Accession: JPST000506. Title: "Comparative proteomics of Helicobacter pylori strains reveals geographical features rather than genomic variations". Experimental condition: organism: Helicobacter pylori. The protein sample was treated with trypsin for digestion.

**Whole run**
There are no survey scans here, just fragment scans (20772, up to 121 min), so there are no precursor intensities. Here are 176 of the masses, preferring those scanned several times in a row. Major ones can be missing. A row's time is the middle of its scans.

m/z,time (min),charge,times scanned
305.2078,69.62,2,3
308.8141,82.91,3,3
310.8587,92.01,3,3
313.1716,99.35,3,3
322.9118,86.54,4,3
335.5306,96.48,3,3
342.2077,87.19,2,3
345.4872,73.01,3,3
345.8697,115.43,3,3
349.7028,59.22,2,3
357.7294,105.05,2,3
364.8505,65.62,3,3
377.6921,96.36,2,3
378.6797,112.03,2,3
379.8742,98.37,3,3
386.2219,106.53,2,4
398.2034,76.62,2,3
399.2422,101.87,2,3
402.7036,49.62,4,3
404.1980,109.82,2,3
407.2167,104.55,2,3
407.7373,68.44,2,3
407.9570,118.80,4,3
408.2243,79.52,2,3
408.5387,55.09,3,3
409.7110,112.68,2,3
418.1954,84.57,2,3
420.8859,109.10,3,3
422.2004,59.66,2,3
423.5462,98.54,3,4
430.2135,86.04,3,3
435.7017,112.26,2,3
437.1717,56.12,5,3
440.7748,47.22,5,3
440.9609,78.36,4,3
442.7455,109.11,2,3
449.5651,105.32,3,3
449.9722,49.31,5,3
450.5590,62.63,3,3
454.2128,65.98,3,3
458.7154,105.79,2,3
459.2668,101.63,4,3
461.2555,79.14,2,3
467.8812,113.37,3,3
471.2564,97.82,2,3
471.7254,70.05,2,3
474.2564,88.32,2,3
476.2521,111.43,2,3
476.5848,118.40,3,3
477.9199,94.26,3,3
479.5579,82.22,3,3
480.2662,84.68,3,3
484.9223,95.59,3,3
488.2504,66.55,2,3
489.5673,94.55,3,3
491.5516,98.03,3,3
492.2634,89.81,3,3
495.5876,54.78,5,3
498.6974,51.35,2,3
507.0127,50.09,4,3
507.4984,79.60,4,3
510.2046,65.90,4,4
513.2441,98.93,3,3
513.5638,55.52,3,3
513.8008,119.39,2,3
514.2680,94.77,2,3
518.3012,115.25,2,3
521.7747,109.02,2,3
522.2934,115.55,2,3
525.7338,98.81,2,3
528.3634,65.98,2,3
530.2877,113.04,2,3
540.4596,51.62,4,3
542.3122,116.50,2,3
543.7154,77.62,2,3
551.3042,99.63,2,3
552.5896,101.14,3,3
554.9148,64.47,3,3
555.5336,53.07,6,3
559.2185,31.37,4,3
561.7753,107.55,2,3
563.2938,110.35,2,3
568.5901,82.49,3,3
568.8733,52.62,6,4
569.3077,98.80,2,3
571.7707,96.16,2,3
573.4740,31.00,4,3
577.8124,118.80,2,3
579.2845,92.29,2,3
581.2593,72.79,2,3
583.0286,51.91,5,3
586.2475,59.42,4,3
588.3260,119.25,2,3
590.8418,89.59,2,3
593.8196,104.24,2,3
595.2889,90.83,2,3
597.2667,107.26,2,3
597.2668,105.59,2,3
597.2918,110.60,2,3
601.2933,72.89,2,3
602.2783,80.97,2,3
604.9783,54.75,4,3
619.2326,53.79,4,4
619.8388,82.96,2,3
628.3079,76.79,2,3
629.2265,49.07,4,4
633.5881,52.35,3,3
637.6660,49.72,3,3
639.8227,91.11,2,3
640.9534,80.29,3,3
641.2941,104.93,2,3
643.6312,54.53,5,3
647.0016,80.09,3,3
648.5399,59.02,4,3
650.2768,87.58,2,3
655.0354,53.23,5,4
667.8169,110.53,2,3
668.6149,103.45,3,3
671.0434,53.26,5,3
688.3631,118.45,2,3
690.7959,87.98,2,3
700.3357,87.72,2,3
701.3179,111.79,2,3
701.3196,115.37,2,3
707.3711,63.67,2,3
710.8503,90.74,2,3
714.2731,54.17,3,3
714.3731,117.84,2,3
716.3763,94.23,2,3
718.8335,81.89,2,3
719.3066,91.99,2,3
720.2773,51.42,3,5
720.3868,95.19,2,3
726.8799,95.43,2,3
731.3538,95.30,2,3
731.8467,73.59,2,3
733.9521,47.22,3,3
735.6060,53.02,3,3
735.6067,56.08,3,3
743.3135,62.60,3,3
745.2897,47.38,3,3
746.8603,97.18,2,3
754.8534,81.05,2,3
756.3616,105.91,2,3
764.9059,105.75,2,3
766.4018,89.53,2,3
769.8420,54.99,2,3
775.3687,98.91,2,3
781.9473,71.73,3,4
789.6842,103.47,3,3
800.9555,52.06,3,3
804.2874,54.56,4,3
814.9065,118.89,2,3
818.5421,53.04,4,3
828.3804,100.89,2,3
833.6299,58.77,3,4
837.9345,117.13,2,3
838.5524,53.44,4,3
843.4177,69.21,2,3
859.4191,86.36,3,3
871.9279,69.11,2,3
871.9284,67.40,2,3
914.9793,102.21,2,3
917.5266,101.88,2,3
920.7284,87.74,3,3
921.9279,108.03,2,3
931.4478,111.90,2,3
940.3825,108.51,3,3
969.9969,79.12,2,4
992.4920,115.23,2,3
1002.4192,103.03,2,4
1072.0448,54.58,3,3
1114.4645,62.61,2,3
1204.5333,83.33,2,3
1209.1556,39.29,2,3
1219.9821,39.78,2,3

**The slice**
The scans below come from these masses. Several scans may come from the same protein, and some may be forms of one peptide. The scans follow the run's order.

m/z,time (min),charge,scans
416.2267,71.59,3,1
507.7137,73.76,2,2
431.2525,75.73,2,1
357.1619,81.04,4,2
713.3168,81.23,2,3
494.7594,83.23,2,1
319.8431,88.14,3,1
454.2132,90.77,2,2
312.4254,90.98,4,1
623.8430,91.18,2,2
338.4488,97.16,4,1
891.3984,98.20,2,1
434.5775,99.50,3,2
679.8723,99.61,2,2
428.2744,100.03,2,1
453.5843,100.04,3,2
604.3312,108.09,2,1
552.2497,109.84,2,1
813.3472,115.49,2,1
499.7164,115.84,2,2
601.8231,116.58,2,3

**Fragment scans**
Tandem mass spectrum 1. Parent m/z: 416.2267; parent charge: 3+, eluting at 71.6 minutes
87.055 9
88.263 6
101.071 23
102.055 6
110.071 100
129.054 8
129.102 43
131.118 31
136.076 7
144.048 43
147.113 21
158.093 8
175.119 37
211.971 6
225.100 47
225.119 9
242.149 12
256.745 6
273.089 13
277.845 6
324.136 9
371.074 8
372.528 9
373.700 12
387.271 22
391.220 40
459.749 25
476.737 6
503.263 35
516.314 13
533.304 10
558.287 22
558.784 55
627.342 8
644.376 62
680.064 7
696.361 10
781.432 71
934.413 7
Peak labels:
y1 +R 175.12
y3 +VL 387.27
y4 +E 516.31
y5 +Q 644.38
y6 +H 781.43
y6^2+ 391.22
y7^2+ +H 459.75
y8^2+ +S 503.26
b2 +IQ 242.15
y1-NH3 158.09
y5-NH3 627.34
y9-H2O^2+ 558.29
y9-NH3^2+ 558.78
internal-SH 225.10
imm(Q) 101.07
imm(E) 102.06
imm(H) 110.07
Best match: IQSHHQEVLR
ID confidence: firm, 99%
Source protein: GlutamylGlutaminyl-tRNA synthetase (gltX2, O25360)

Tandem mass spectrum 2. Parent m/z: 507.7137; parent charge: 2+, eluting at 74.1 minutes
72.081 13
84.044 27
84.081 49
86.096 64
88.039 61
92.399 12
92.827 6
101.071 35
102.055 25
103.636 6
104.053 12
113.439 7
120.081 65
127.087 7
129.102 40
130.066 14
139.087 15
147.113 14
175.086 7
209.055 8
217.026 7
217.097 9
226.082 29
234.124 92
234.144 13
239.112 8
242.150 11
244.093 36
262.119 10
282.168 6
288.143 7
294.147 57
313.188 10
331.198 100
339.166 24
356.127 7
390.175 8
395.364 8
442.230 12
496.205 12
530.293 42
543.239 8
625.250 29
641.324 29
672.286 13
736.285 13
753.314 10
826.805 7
Peak labels:
y1 +K 147.11
y2 +M[Oxidation] 294.15
y4 +SD 496.21
y5 +E 625.25
y6 +Q 753.31
b2 +NF 262.12
b3 +Q 390.18
y1-H2O 129.10
y6-NH3 736.29
a2 234.12
imm(E-H2O) 84.04
imm(K-NH3) 84.08
imm(D) 88.04
imm(Q) 101.07
imm(E) 102.06
imm(M) 104.05
imm(F) 120.08
Best match: NFQESDM[Oxidation]K
ID confidence: firm, 99%
Source protein: NADPH flavin oxidoreductase (frxA, V5SID4)

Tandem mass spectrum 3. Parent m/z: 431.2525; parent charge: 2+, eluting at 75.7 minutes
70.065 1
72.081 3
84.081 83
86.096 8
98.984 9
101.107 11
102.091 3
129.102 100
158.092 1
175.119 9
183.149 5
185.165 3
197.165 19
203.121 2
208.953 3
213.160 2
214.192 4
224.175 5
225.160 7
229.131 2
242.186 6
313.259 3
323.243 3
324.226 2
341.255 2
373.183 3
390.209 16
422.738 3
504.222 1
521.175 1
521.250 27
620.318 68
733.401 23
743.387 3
Peak labels:
y1 +R 175.12
y4 +GSA 390.21
y5 +M 521.25
y6 +V 620.32
y7 +I 733.40
b2 +KI 242.19
b3 +V 341.26
y1-NH3 158.09
y2-NH3 229.13
y4-NH3 373.18
y5-NH3 504.22
b2-H2O 224.18
b2-NH3 225.16
b3-H2O 323.24
b3-NH3 324.23
a1 101.11
a2 214.19
a3 313.26
precursor-NH3^2+ 422.74
internal-IV-CO 185.17
internal-IV 213.16
imm(V) 72.08
imm(K-NH3) 84.08
imm(L/I) 86.10
Best match: KIVMGSAR
ID confidence: firm, 99%
Source protein: Large ribosomal subunit protein uL11 (rplK, P66052)

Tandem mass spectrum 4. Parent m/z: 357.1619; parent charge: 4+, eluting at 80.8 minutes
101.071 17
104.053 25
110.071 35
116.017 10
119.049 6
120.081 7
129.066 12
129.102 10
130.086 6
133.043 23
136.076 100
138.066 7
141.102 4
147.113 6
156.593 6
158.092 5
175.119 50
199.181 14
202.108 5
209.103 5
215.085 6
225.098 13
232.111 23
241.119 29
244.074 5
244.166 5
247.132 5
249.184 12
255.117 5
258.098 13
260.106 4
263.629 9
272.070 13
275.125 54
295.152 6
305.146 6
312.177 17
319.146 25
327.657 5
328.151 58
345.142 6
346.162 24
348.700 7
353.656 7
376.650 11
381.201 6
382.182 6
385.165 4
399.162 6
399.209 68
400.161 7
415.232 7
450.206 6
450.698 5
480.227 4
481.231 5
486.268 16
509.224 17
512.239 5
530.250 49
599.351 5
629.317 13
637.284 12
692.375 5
Peak labels:
y1 +R 175.12
y2 +H 312.18
y2^2+ 156.59
y3 +S 399.21
y4 +M 530.25
y5 +V 629.32
b2 +HH 275.13
b2^2+ 138.07
b3 +A 346.16
b4 +Y 509.22
b4^2+ 255.12
b5 +Q 637.28
b5^2+ 319.15
b6^2+ +C[Carbamidomethyl] 399.16
y1-NH3 158.09
y2-NH3 295.15
y3-H2O 381.20
y3-NH3 382.18
y4-H2O 512.24
y7-H2O^2+ 450.21
y7-NH3^2+ 450.70
b3-H2O 328.15
a2 247.13
a4 481.23
internal-HA 209.10
internal-SH 225.10
internal-C[Carbamidomethyl]V-CO 232.11
internal-C[Carbamidomethyl]V 260.11
imm(Q) 101.07
imm(M) 104.05
imm(H) 110.07
imm(C(cam)) 133.04
imm(Y) 136.08
Best match: HHAYQC[Carbamidomethyl]VMSHR
ID confidence: firm, 99%
Source protein: Enolase (eno, P48285)

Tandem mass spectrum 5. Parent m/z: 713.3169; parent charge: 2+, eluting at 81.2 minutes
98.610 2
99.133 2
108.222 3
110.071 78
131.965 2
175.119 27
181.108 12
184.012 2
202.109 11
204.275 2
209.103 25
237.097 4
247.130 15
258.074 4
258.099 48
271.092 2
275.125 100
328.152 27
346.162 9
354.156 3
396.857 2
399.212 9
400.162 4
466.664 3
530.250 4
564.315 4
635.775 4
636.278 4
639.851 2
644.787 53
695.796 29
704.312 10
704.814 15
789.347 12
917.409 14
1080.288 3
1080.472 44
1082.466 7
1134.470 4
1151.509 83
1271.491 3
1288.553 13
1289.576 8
Same neutral mass as scan 4, at another charge and at about the same time. Recurring here: that scan's b2, b3, y1, y3 and y4.
Peak labels:
y1 +R 175.12
y3 +SH 399.21
y4 +M 530.25
y6 +C[Carbamidomethyl]V 789.35
y7 +Q 917.41
y8 +Y 1080.47
y9 +A 1151.51
y10^2+ +H 644.79
b2 +HH 275.13
b3 +A 346.16
y10-NH3^2+ 636.28
b3-H2O 328.15
a2 247.13
precursor-H2O^2+ 704.31
internal-HA-CO 181.11
internal-HA 209.10
imm(H) 110.07
precursor-H2O^2+ 13C 704.81
Best match: HHAYQC[Carbamidomethyl]VMSHR
ID confidence: firm, 99%
Source protein: Enolase (eno, P48285)

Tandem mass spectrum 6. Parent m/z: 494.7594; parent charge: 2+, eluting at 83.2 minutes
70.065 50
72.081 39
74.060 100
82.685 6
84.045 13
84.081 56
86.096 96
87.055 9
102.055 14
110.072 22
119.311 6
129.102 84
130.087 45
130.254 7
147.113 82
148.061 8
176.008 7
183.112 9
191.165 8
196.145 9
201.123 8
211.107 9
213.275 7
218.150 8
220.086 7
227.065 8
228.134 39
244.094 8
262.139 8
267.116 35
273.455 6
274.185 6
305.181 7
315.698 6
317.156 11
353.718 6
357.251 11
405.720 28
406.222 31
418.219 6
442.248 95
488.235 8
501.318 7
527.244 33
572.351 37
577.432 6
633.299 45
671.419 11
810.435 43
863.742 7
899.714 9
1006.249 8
Peak labels: no assignments
Best match: no reliable match

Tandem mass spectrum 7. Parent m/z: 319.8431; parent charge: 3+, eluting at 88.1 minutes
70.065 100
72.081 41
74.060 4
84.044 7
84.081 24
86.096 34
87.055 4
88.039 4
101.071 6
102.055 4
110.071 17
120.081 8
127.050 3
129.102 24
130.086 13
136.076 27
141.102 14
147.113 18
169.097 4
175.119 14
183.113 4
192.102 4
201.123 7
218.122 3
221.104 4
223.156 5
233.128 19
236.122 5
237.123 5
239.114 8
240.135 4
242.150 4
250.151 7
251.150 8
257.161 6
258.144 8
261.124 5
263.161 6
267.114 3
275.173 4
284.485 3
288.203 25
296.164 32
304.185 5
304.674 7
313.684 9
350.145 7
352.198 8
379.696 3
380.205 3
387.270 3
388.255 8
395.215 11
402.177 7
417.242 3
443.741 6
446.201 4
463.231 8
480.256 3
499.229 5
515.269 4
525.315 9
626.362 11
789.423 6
Peak labels:
y1 +K 147.11
y1^2+ 74.06
y2 +Q 275.17
y3 +L 388.26
y4 +H 525.32
y4^2+ 263.16
y5 +T 626.36
y5^2+ 313.68
y6 +Y 789.42
y6^2+ 395.22
y7^2+ +P 443.74
y7^3+ 296.16
b2 +AP 169.10
y1-H2O 129.10
y1-NH3 130.09
y2-H2O 257.16
y2-NH3 258.14
a2 141.10
internal-TH-H2O 221.10
internal-HL-CO 223.16
internal-PY-CO 233.13
internal-TH 239.11
internal-LQ 242.15
internal-HL 251.15
internal-PY 261.12
internal-THL 352.20
internal-YTH 402.18
internal-THLQ 480.26
internal-PYTH 499.23
imm(P) 70.07
imm(Q-NH3) 84.04
imm(K-NH3) 84.08
imm(L/I) 86.10
imm(Q) 101.07
imm(H) 110.07
imm(Y) 136.08
Best match: APYTHLQK
ID confidence: firm, 99%
Source protein: a variant or close relative of Anthranilate phosphoribosyltransferase (trpD, P56737)

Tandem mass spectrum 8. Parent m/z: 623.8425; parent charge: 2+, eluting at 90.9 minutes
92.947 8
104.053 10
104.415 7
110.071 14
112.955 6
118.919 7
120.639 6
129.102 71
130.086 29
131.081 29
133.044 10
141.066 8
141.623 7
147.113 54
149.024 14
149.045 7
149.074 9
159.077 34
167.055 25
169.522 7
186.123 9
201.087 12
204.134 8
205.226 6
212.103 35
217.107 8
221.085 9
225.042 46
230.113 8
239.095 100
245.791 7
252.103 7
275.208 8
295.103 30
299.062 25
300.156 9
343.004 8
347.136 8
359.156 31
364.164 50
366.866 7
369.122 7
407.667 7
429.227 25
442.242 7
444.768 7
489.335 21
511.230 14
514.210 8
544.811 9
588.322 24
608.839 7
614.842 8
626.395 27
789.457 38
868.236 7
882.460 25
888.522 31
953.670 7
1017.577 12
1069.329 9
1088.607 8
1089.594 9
Peak labels:
y1 +K 147.11
y2 +K 275.21
y4 +TL 489.34
y5 +H 626.40
y6 +Y 789.46
y7 +V 888.52
y7^2+ 444.77
y8 +E 1017.58
y9 +A 1088.61
y9^2+ 544.81
y10^2+ +S 588.32
b2 +AS 159.08
b3 +A 230.11
b4 +E 359.16
y1-H2O 129.10
y1-NH3 130.09
b2-H2O 141.07
b3-H2O 212.10
a2 131.08
precursor-H2O^2+ 614.84
internal-AEV 300.16
imm(H) 110.07
Best match: ASAEVYHTLKK
ID confidence: firm, 99%
Source protein: Enolase (eno, P48285)

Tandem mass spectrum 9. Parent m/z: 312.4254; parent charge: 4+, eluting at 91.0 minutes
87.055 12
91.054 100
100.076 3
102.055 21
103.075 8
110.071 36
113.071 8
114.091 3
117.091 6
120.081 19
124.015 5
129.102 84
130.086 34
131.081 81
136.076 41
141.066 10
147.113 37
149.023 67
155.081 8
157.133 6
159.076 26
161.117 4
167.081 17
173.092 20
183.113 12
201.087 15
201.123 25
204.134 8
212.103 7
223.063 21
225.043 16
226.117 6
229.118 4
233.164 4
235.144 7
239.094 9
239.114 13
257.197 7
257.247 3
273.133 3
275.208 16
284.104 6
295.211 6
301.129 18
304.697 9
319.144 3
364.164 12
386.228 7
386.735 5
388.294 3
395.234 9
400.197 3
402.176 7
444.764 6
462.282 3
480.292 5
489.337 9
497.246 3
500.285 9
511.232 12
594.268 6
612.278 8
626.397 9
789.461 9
Same neutral mass as scan 8, at another charge and at about the same time. The peaks in common include scan 8's b2, y1, y2, y4, y5, y6 and y7^2+.
Peak labels:
y1 +K 147.11
y2 +K 275.21
y3 +L 388.29
y4 +T 489.34
y5 +H 626.40
y6 +Y 789.46
y6^2+ 395.23
y7^2+ +V 444.76
b2 +AS 159.08
y1-H2O 129.10
y1-NH3 130.09
y2-H2O 257.20
y5-H2O^2+ 304.70
y6-H2O^2+ 386.23
y8-H2O^2+ 500.29
b2-H2O 141.07
b3-H2O 212.10
a2 131.08
internal-VYH 400.20
internal-YHT 402.18
internal-HTLK 480.29
imm(E) 102.06
imm(H) 110.07
imm(Y) 136.08
Best match: ASAEVYHTLKK
ID confidence: firm, 99%
Source protein: Enolase (eno, P48285)

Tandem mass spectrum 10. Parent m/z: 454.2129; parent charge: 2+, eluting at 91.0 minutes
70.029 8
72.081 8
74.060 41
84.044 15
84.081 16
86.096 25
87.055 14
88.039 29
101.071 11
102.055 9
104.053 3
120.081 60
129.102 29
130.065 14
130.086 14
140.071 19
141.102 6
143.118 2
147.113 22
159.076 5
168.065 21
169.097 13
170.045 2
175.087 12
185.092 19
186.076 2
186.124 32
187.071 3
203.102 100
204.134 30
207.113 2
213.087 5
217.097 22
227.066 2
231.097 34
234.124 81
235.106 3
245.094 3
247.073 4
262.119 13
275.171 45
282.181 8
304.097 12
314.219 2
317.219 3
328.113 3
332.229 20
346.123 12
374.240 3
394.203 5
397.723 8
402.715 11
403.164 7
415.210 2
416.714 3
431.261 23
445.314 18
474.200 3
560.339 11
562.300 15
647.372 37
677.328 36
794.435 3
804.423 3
Peak labels:
y1 +K 147.11
y2 +G 204.13
y3 +A 275.17
y4 +V 374.24
y5 +G 431.26
y6 +M 562.30
y7 +D 677.33
b2 +TE 231.10
b3 +D 346.12
y1-H2O 129.10
y1-NH3 130.09
y2-H2O 186.12
b2-H2O 213.09
b3-H2O 328.11
a1 74.06
a2 203.10
internal-DMG 304.10
internal-DMGV 403.16
imm(V) 72.08
imm(E-H2O) 84.04
imm(K-NH3) 84.08
imm(D) 88.04
imm(E) 102.06
imm(M) 104.05
Best match: TEDMGVAGK
ID confidence: firm, 99%
Source protein: Band 7 domain-containing protein (BIZ48_00650, A0A024C3S1)

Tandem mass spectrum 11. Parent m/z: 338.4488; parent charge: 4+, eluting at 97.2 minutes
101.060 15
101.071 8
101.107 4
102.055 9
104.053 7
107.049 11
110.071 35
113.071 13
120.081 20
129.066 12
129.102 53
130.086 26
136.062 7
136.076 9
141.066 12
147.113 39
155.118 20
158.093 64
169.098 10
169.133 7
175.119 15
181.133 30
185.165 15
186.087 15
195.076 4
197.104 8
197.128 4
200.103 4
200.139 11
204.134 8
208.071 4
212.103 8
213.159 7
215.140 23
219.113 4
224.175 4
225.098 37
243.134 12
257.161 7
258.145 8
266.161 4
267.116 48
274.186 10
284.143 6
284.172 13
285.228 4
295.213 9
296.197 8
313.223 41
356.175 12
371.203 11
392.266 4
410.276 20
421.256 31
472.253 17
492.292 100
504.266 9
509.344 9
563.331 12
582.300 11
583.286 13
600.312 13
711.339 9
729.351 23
Peak labels:
y1 +K 147.11
y2 +H 284.17
y3 +S 371.20
y4 +T 472.25
y5 +Q 600.31
y6 +E 729.35
b3 +KIA 313.22
b4 +P 410.28
b5 +V 509.34
y1-H2O 129.10
y1-NH3 130.09
y2-H2O 266.16
y5-H2O 582.30
y5-NH3 583.29
y6-H2O 711.34
y6-H2O^2+ 356.18
b2-H2O 224.18
b3-H2O 295.21
b3-NH3 296.20
b4-H2O 392.27
b4-NH3^2+ 197.13
a1 101.11
a3 285.23
imm(Q) 101.07
imm(E) 102.06
imm(H) 110.07
Best match: KIAPVIEQTSHK
ID confidence: firm, 99%
Source protein: Beta sliding clamp (EC547_06950, A0AB37UY41)

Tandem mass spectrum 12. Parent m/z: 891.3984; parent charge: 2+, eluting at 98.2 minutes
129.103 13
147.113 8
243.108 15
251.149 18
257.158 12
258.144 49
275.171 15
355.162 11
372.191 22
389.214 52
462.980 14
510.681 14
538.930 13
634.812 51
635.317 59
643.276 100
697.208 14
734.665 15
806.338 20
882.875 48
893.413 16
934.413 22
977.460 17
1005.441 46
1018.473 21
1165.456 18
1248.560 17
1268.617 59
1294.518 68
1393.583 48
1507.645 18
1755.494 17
Peak labels:
y1 +K 147.11
y2 +Q 275.17
y3 +N 389.21
b5 643.28
b6 +Y 806.34
b7 +Q 934.41
b8 +A 1005.44
b9 +C[Carbamidomethyl] 1165.46
b10 +E 1294.52
b11 +V 1393.58
b12 +N 1507.65
y1-H2O 129.10
y2-NH3 258.14
y3-NH3 372.19
precursor-NH3^2+ 882.88
internal-NQ 243.11
Best match: RENQDYQAC[Carbamidomethyl]EVNQK
ID confidence: firm, 99%
Source protein: Uncharacterized protein (EGM89_03280, A0AB74KMA1)

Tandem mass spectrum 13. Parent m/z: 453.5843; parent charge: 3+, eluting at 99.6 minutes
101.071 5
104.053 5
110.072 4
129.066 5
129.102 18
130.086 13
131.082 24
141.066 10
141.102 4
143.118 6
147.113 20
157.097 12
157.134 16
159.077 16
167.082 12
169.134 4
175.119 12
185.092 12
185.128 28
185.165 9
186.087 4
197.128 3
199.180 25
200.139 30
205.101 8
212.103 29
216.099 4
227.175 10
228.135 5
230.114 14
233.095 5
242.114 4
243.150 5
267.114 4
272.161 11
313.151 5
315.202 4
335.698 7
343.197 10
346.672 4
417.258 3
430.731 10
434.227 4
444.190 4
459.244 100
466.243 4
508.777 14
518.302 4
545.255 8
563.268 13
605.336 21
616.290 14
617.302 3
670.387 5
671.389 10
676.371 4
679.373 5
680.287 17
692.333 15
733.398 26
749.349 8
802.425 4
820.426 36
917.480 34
Peak labels:
y1 +R 175.12
y3 +GK[Carbamidomethyl] 417.26
y4 +T 518.30
y5 +S 605.34
y6 +A 676.37
y7 +G 733.40
y8 +S 820.43
y9 +P 917.48
y9^2+ 459.24
y10^2+ +V 508.78
b2 +AS 159.08
b3 +A 230.11
b4 +I 343.20
b2-H2O 141.07
b3-H2O 212.10
a2 131.08
a4 315.20
internal-GA-CO 101.07
internal-GA 129.07
internal-PS-CO 157.10
internal-AI-CO 157.13
internal-PS-H2O 167.08
internal-VP-CO 169.13
internal-PS 185.09
internal-AI 185.13
internal-VP 197.13
internal-SGA 216.10
internal-PSG 242.11
internal-SAI 272.16
internal-PSGA 313.15
Best match: ASAIVPSGASTGK[Carbamidomethyl]R
ID confidence: fair, 75%
Source protein: Enolase (eno, P48285), if the peptide is right

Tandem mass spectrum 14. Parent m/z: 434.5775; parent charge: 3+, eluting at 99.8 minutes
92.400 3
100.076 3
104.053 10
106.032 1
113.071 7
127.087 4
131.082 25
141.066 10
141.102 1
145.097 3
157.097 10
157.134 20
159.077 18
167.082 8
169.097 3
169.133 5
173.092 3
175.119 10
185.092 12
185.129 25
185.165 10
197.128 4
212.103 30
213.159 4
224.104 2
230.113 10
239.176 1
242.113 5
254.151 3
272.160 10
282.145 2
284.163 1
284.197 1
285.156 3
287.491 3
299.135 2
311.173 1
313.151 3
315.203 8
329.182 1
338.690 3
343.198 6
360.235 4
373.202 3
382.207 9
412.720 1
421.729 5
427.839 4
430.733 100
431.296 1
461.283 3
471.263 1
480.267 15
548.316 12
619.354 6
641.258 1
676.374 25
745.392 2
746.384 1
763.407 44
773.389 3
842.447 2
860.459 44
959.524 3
Peak labels:
y1 +R 175.12
y3 +GK 360.24
y4 +T 461.28
y5 +S 548.32
y6 +A 619.35
y7 +G 676.37
y7^2+ 338.69
y8 +S 763.41
y8^2+ 382.21
y9 +P 860.46
y9^2+ 430.73
y10 +V 959.52
y10^2+ 480.27
b2 +AS 159.08
b3 +A 230.11
b4 +I 343.20
y8-H2O 745.39
y8-NH3 746.38
y8-H2O^2+ 373.20
y9-H2O 842.45
y9-H2O^2+ 421.73
y10-H2O^2+ 471.26
b2-H2O 141.07
b3-H2O 212.10
a2 131.08
a4 315.20
internal-PS-CO 157.10
internal-AI-CO 157.13
internal-PS-H2O 167.08
internal-VP-CO 169.13
internal-PS 185.09
internal-AI 185.13
internal-IV-CO 185.17
internal-VP 197.13
internal-IV 213.16
internal-PSG-H2O 224.10
internal-PSG 242.11
internal-SAI-H2O 254.15
internal-SAI 272.16
internal-VPS 284.16
internal-AIV 284.20
internal-PSGA 313.15
Best match: ASAIVPSGASTGKR
ID confidence: firm, 99%
Source protein: Enolase (eno, P48285)

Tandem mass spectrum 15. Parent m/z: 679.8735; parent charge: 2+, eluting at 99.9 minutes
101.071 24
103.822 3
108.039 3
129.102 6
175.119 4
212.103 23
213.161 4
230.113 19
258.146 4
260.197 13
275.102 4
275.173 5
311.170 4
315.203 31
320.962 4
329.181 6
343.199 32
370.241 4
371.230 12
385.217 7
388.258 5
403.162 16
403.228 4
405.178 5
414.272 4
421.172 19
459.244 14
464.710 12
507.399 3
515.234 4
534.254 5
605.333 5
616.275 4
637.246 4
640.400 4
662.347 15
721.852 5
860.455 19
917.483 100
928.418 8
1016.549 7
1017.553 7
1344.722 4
Peak labels:
y1 +R 175.12
y5 605.33
y9 917.48
y9^2+ 459.24
y10 +V 1016.55
b3 +ASA 230.11
b4 +I 343.20
b3-H2O 212.10
a4 315.20
internal-IV 213.16
internal-SAIV 371.23
y10 13C 1017.55
Best match: ASAIVPSGASTGK[Carbamidomethyl]R
ID confidence: speculative, 35%
Source protein: Enolase (eno, P48285), if the peptide is right

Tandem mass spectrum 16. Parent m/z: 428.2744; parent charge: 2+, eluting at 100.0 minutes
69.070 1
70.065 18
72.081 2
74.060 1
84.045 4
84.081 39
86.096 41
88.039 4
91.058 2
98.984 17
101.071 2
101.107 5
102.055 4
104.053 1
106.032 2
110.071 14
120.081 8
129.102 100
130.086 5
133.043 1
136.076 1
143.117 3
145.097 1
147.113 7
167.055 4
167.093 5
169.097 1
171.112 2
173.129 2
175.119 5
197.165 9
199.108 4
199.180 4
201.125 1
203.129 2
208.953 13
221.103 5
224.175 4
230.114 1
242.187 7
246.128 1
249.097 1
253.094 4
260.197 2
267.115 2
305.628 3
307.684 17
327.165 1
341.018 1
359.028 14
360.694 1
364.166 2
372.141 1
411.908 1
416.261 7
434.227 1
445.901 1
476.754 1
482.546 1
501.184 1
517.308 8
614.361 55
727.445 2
Peak labels:
y1 +R 175.12
y4 +GAI 416.26
y5 +T 517.31
y6 +P 614.36
y6^2+ 307.68
y7 +I 727.45
b2 +KI 242.19
b2-H2O 224.18
a1 101.11
internal-TGA 230.11
internal-PTGA 327.17
imm(P) 70.07
imm(T) 74.06
imm(K-NH3) 84.08
imm(L/I) 86.10
Best match: KIPTGAIR
ID confidence: good, 85%
Source protein: Flagellar biosynthesis protein FlhA (flhA, O06758)

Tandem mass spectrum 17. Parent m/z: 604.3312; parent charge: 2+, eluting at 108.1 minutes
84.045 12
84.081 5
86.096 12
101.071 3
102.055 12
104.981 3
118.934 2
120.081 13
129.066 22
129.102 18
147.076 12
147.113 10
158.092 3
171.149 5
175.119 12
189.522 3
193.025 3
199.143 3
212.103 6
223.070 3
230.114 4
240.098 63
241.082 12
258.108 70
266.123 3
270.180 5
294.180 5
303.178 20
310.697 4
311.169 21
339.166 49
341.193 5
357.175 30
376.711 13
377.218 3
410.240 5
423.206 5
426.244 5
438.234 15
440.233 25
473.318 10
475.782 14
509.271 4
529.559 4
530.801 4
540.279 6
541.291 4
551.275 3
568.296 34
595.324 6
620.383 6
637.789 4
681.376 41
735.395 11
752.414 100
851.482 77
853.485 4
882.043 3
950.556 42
Peak labels:
y1 +R 175.12
y2 +Q 303.18
y3 +H 440.23
y4 +Q 568.30
y5 +L 681.38
y5^2+ 341.19
y6 +A 752.41
y6^2+ 376.71
y7 +V 851.48
y7^2+ 426.24
y8 +V 950.56
y8^2+ 475.78
b2 +EQ 258.11
b3 +V 357.18
y1-NH3 158.09
y3-NH3 423.21
y4-NH3 551.28
y6-NH3 735.40
b2-H2O 240.10
b2-NH3 241.08
b3-H2O 339.17
b4-H2O 438.23
b5-H2O 509.27
a1 102.06
a2 230.11
precursor-H2O^2+ 595.32
internal-VV-CO 171.15
internal-VV 199.14
internal-QH 266.12
internal-VVA 270.18
imm(E-H2O) 84.05
imm(L/I) 86.10
imm(Q) 101.07
Best match: EQVVALQHQR
ID confidence: firm, 99%
Source protein: NADPH flavin oxidoreductase (frxA, V5SID4)

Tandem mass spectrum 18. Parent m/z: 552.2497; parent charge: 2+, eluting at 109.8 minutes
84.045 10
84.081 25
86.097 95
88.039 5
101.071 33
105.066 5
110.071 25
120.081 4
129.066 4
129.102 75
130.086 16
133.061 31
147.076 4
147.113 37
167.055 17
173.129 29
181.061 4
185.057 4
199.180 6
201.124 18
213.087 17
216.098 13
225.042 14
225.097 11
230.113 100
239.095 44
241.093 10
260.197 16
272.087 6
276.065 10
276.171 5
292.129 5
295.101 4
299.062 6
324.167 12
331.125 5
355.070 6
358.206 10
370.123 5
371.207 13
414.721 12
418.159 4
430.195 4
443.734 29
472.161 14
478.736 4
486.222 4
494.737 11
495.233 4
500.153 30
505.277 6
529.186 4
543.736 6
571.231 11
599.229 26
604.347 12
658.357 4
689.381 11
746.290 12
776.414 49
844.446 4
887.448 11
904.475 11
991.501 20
Peak labels:
y1 +N 133.06
y2 +P 230.11
y3 +K 358.21
y4 +F 505.28
y5 +V 604.35
y6^2+ +H 371.21
y7^2+ +S 414.72
y8^2+ +C[Carbamidomethyl] 494.74
b2 +DC[Carbamidomethyl] 276.07
b4 +SH 500.15
b5 +V 599.23
b6 +F 746.29
b8^2+ +KP 486.22
y2-NH3 213.09
a1 88.04
a4 472.16
a5 571.23
precursor-NH3^2+ 543.74
internal-SHV 324.17
imm(K-NH3) 84.08
imm(H) 110.07
imm(F) 120.08
Best match: DC[Carbamidomethyl]SHVFKPN
ID confidence: firm, 99%
Source protein: Hydrogenase maturation factor HypA (hypA, A0A293UX62)

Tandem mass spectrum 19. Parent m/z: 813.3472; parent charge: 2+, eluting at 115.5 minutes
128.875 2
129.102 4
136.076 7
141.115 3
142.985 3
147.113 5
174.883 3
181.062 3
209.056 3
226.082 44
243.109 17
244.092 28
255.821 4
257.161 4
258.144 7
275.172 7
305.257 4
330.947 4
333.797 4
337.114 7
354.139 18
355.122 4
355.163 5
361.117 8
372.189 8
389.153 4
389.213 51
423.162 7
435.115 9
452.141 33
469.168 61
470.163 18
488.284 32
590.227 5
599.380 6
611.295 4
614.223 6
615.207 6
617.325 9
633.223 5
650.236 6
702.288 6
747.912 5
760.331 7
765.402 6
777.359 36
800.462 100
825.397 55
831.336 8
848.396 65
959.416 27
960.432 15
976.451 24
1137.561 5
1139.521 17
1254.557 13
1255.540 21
Compared with scan 12, the neutral mass is about 156.10 Da lighter. The peaks in common include that scan's y1, y2 and y3. Moved by the same mass: scan 12's b6 to 650.24 (b5 here).
Peak labels:
y1 +K 147.11
y2 +Q 275.17
y3 +N 389.21
y4 +V 488.28
y5 +E 617.33
y6 +C[Carbamidomethyl] 777.36
y7 +A 848.40
y8 +Q 976.45
y9 +Y 1139.52
y10 +D 1254.56
b2 +EN 244.09
b5 +QDY 650.24
y1-H2O 129.10
y2-H2O 257.16
y2-NH3 258.14
y3-NH3 372.19
y6-NH3 760.33
y8-NH3 959.42
b2-H2O 226.08
b3-H2O 354.14
b3-NH3 355.12
b4-H2O 469.17
b5-NH3 633.22
b7-H2O 831.34
internal-NQ 243.11
internal-AC[Carbamidomethyl]E 361.12
imm(Y) 136.08
Best match: ENQDYQAC[Carbamidomethyl]EVNQK
ID confidence: firm, 99%
Source protein: Uncharacterized protein (EGM89_03280, A0AB74KMA1)

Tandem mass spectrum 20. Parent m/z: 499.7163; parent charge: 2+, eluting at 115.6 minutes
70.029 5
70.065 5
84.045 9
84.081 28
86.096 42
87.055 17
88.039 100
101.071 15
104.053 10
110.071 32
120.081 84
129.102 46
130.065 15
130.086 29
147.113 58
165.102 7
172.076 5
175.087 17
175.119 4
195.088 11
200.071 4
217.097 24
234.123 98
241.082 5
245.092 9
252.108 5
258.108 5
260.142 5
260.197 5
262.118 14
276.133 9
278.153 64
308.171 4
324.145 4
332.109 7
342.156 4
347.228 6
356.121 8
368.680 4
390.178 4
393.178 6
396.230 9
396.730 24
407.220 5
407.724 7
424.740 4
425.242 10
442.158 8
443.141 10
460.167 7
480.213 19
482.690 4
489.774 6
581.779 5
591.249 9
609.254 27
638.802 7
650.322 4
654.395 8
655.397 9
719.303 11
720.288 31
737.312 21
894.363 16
Relative to scan 2, this peptide measures about 15.99 Da lighter. Shared peaks include scan 2's b2, b3 and y1. Shifted by that mass: that scan's y2 to 278.15, y4 to 480.21, y5 to 609.25, y6 to 737.31.
Peak labels:
y1 +K 147.11
y2 +M 278.15
y3 +D 393.18
y4 +S 480.21
y5 +E 609.25
y6 +Q 737.31
b2 +NF 262.12
b3 +Q 390.18
y1-H2O 129.10
y1-NH3 130.09
y2-H2O 260.14
y5-H2O 591.25
y6-H2O 719.30
y6-NH3 720.29
b2-NH3 245.09
a1 87.06
a2 234.12
internal-QE 258.11
internal-FQ 276.13
internal-ESD 332.11
internal-QESD 460.17
imm(E-H2O) 84.05
imm(K-NH3) 84.08
imm(D) 88.04
imm(Q) 101.07
imm(M) 104.05
imm(F) 120.08
Best match: NFQESDMK
ID confidence: firm, 99%
Source protein: NADPH flavin oxidoreductase (frxA, V5SID4)

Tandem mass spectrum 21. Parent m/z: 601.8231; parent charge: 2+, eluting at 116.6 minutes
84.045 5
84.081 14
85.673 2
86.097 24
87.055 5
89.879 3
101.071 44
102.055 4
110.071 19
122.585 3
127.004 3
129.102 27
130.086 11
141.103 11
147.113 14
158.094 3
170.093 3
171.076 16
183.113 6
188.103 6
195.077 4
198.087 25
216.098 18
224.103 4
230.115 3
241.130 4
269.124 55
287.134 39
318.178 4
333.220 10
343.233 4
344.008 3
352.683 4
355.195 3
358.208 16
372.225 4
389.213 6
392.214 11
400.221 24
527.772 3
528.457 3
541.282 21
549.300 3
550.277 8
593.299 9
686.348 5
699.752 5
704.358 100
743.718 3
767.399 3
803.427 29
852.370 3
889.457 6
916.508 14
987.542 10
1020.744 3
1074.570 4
Peak labels:
y1 +K 147.11
y4 +STG 392.21
y8 704.36
y8^2+ 352.68
y9 +V 803.43
y10 +I 916.51
y11 +A 987.54
y12 +S 1074.57
b2 +[Carbamidomethyl]-AS 216.10
b3 +A 287.13
b4 +I 400.22
y1-H2O 129.10
y1-NH3 130.09
y8-H2O 686.35
b2-H2O 198.09
b3-H2O 269.12
a1 101.07
a2 188.10
a4 372.23
imm(K-NH3) 84.08
imm(L/I) 86.10
Best match: [Carbamidomethyl]-ASAIVPSGASTGK
ID confidence: good, 90%
Source protein: Enolase (eno, P48285)

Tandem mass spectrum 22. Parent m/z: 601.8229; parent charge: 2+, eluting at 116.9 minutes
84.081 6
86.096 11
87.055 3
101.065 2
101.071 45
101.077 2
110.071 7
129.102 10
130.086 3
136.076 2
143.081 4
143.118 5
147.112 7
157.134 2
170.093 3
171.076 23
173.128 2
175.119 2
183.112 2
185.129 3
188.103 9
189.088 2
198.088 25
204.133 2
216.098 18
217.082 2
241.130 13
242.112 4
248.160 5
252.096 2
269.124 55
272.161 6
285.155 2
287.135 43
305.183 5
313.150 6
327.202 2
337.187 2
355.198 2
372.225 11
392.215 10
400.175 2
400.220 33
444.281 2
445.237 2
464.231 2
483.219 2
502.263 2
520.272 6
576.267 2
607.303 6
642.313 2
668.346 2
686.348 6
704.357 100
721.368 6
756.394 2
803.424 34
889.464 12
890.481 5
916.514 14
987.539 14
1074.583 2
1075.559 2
Same precursor as scan 21 and at about the same time. Recurring here: scan 21's b4, y1, y4, y8, y9, y10, y11 and y12.
Peak labels:
y1 +K 147.11
y2 +G 204.13
y3 +T 305.18
y4 +S 392.22
y6 +GA 520.27
y7 +S 607.30
y8 +P 704.36
y9 +V 803.42
y10 +I 916.51
y11 +A 987.54
y12 +S 1074.58
b2 +[Carbamidomethyl]-AS 216.10
b3 +A 287.14
b4 +I 400.22
y1-H2O 129.10
y1-NH3 130.09
y5-H2O 445.24
y6-H2O 502.26
y8-H2O 686.35
b2-H2O 198.09
b3-H2O 269.12
a1 101.07
a2 188.10
a4 372.23
internal-AI-CO 157.13
internal-ST-H2O 171.08
internal-AI 185.13
internal-ST 189.09
internal-PSG 242.11
internal-SAI 272.16
internal-PSGA 313.15
imm(K-NH3) 84.08
imm(L/I) 86.10
Best match: [Carbamidomethyl]-ASAIVPSGASTGK
ID confidence: good, 90%
Source protein: Enolase (eno, P48285)

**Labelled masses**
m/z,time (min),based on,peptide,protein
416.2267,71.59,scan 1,IQSHHQEVLR,gltX2
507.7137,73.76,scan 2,NFQESDM[Oxidation]K,frxA
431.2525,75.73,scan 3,KIVMGSAR,rplK
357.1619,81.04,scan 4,HHAYQC[Carbamidomethyl]VMSHR,eno
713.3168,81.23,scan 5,HHAYQC[Carbamidomethyl]VMSHR,eno
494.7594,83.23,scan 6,unlabelled,-
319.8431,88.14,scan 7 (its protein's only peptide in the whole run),APYTHLQK,a variant or close relative of trpD (rests on one peptide)
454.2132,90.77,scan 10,TEDMGVAGK,Band 7 domain-containing protein (A0A024C3S1)
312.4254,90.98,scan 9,ASAEVYHTLKK,eno
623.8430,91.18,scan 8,ASAEVYHTLKK,eno
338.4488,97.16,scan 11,KIAPVIEQTSHK,Beta sliding clamp (A0AB37UY41)
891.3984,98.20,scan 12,RENQDYQAC[Carbamidomethyl]EVNQK,Uncharacterized protein (A0AB74KMA1)
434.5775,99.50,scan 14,ASAIVPSGASTGKR,eno
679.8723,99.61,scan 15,ASAIVPSGASTGK[Carbamidomethyl]R (only a guess),"eno, if the peptide is right"
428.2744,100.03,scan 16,KIPTGAIR,flhA
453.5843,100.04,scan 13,ASAIVPSGASTGK[Carbamidomethyl]R (uncertain),"eno, if the peptide is right"
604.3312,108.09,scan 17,EQVVALQHQR,frxA
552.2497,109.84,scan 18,DC[Carbamidomethyl]SHVFKPN,hypA
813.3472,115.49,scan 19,ENQDYQAC[Carbamidomethyl]EVNQK,Uncharacterized protein (A0AB74KMA1)
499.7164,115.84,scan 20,NFQESDMK,frxA
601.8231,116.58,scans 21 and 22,[Carbamidomethyl]-ASAIVPSGASTGK,eno

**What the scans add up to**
- Scans 2, 17 and 20: 2 peptides of NADPH flavin oxidoreductase (frxA, V5SID4). These scans cover residues 4-13 and 120-127 of its 218 residues.
- Scans 4, 5, 8, 9, 14, 21 and 22: 4 peptides of Enolase (eno, P48285). These scans cover residues 33-46, 181-191 and 357-367 of its 426 residues. Scans 13 and 15 may belong here too.
- Scans 12 and 19: 2 peptides of Uncharacterized protein (EGM89_03280, A0AB74KMA1). These scans cover residues 100-113 of its 327 residues.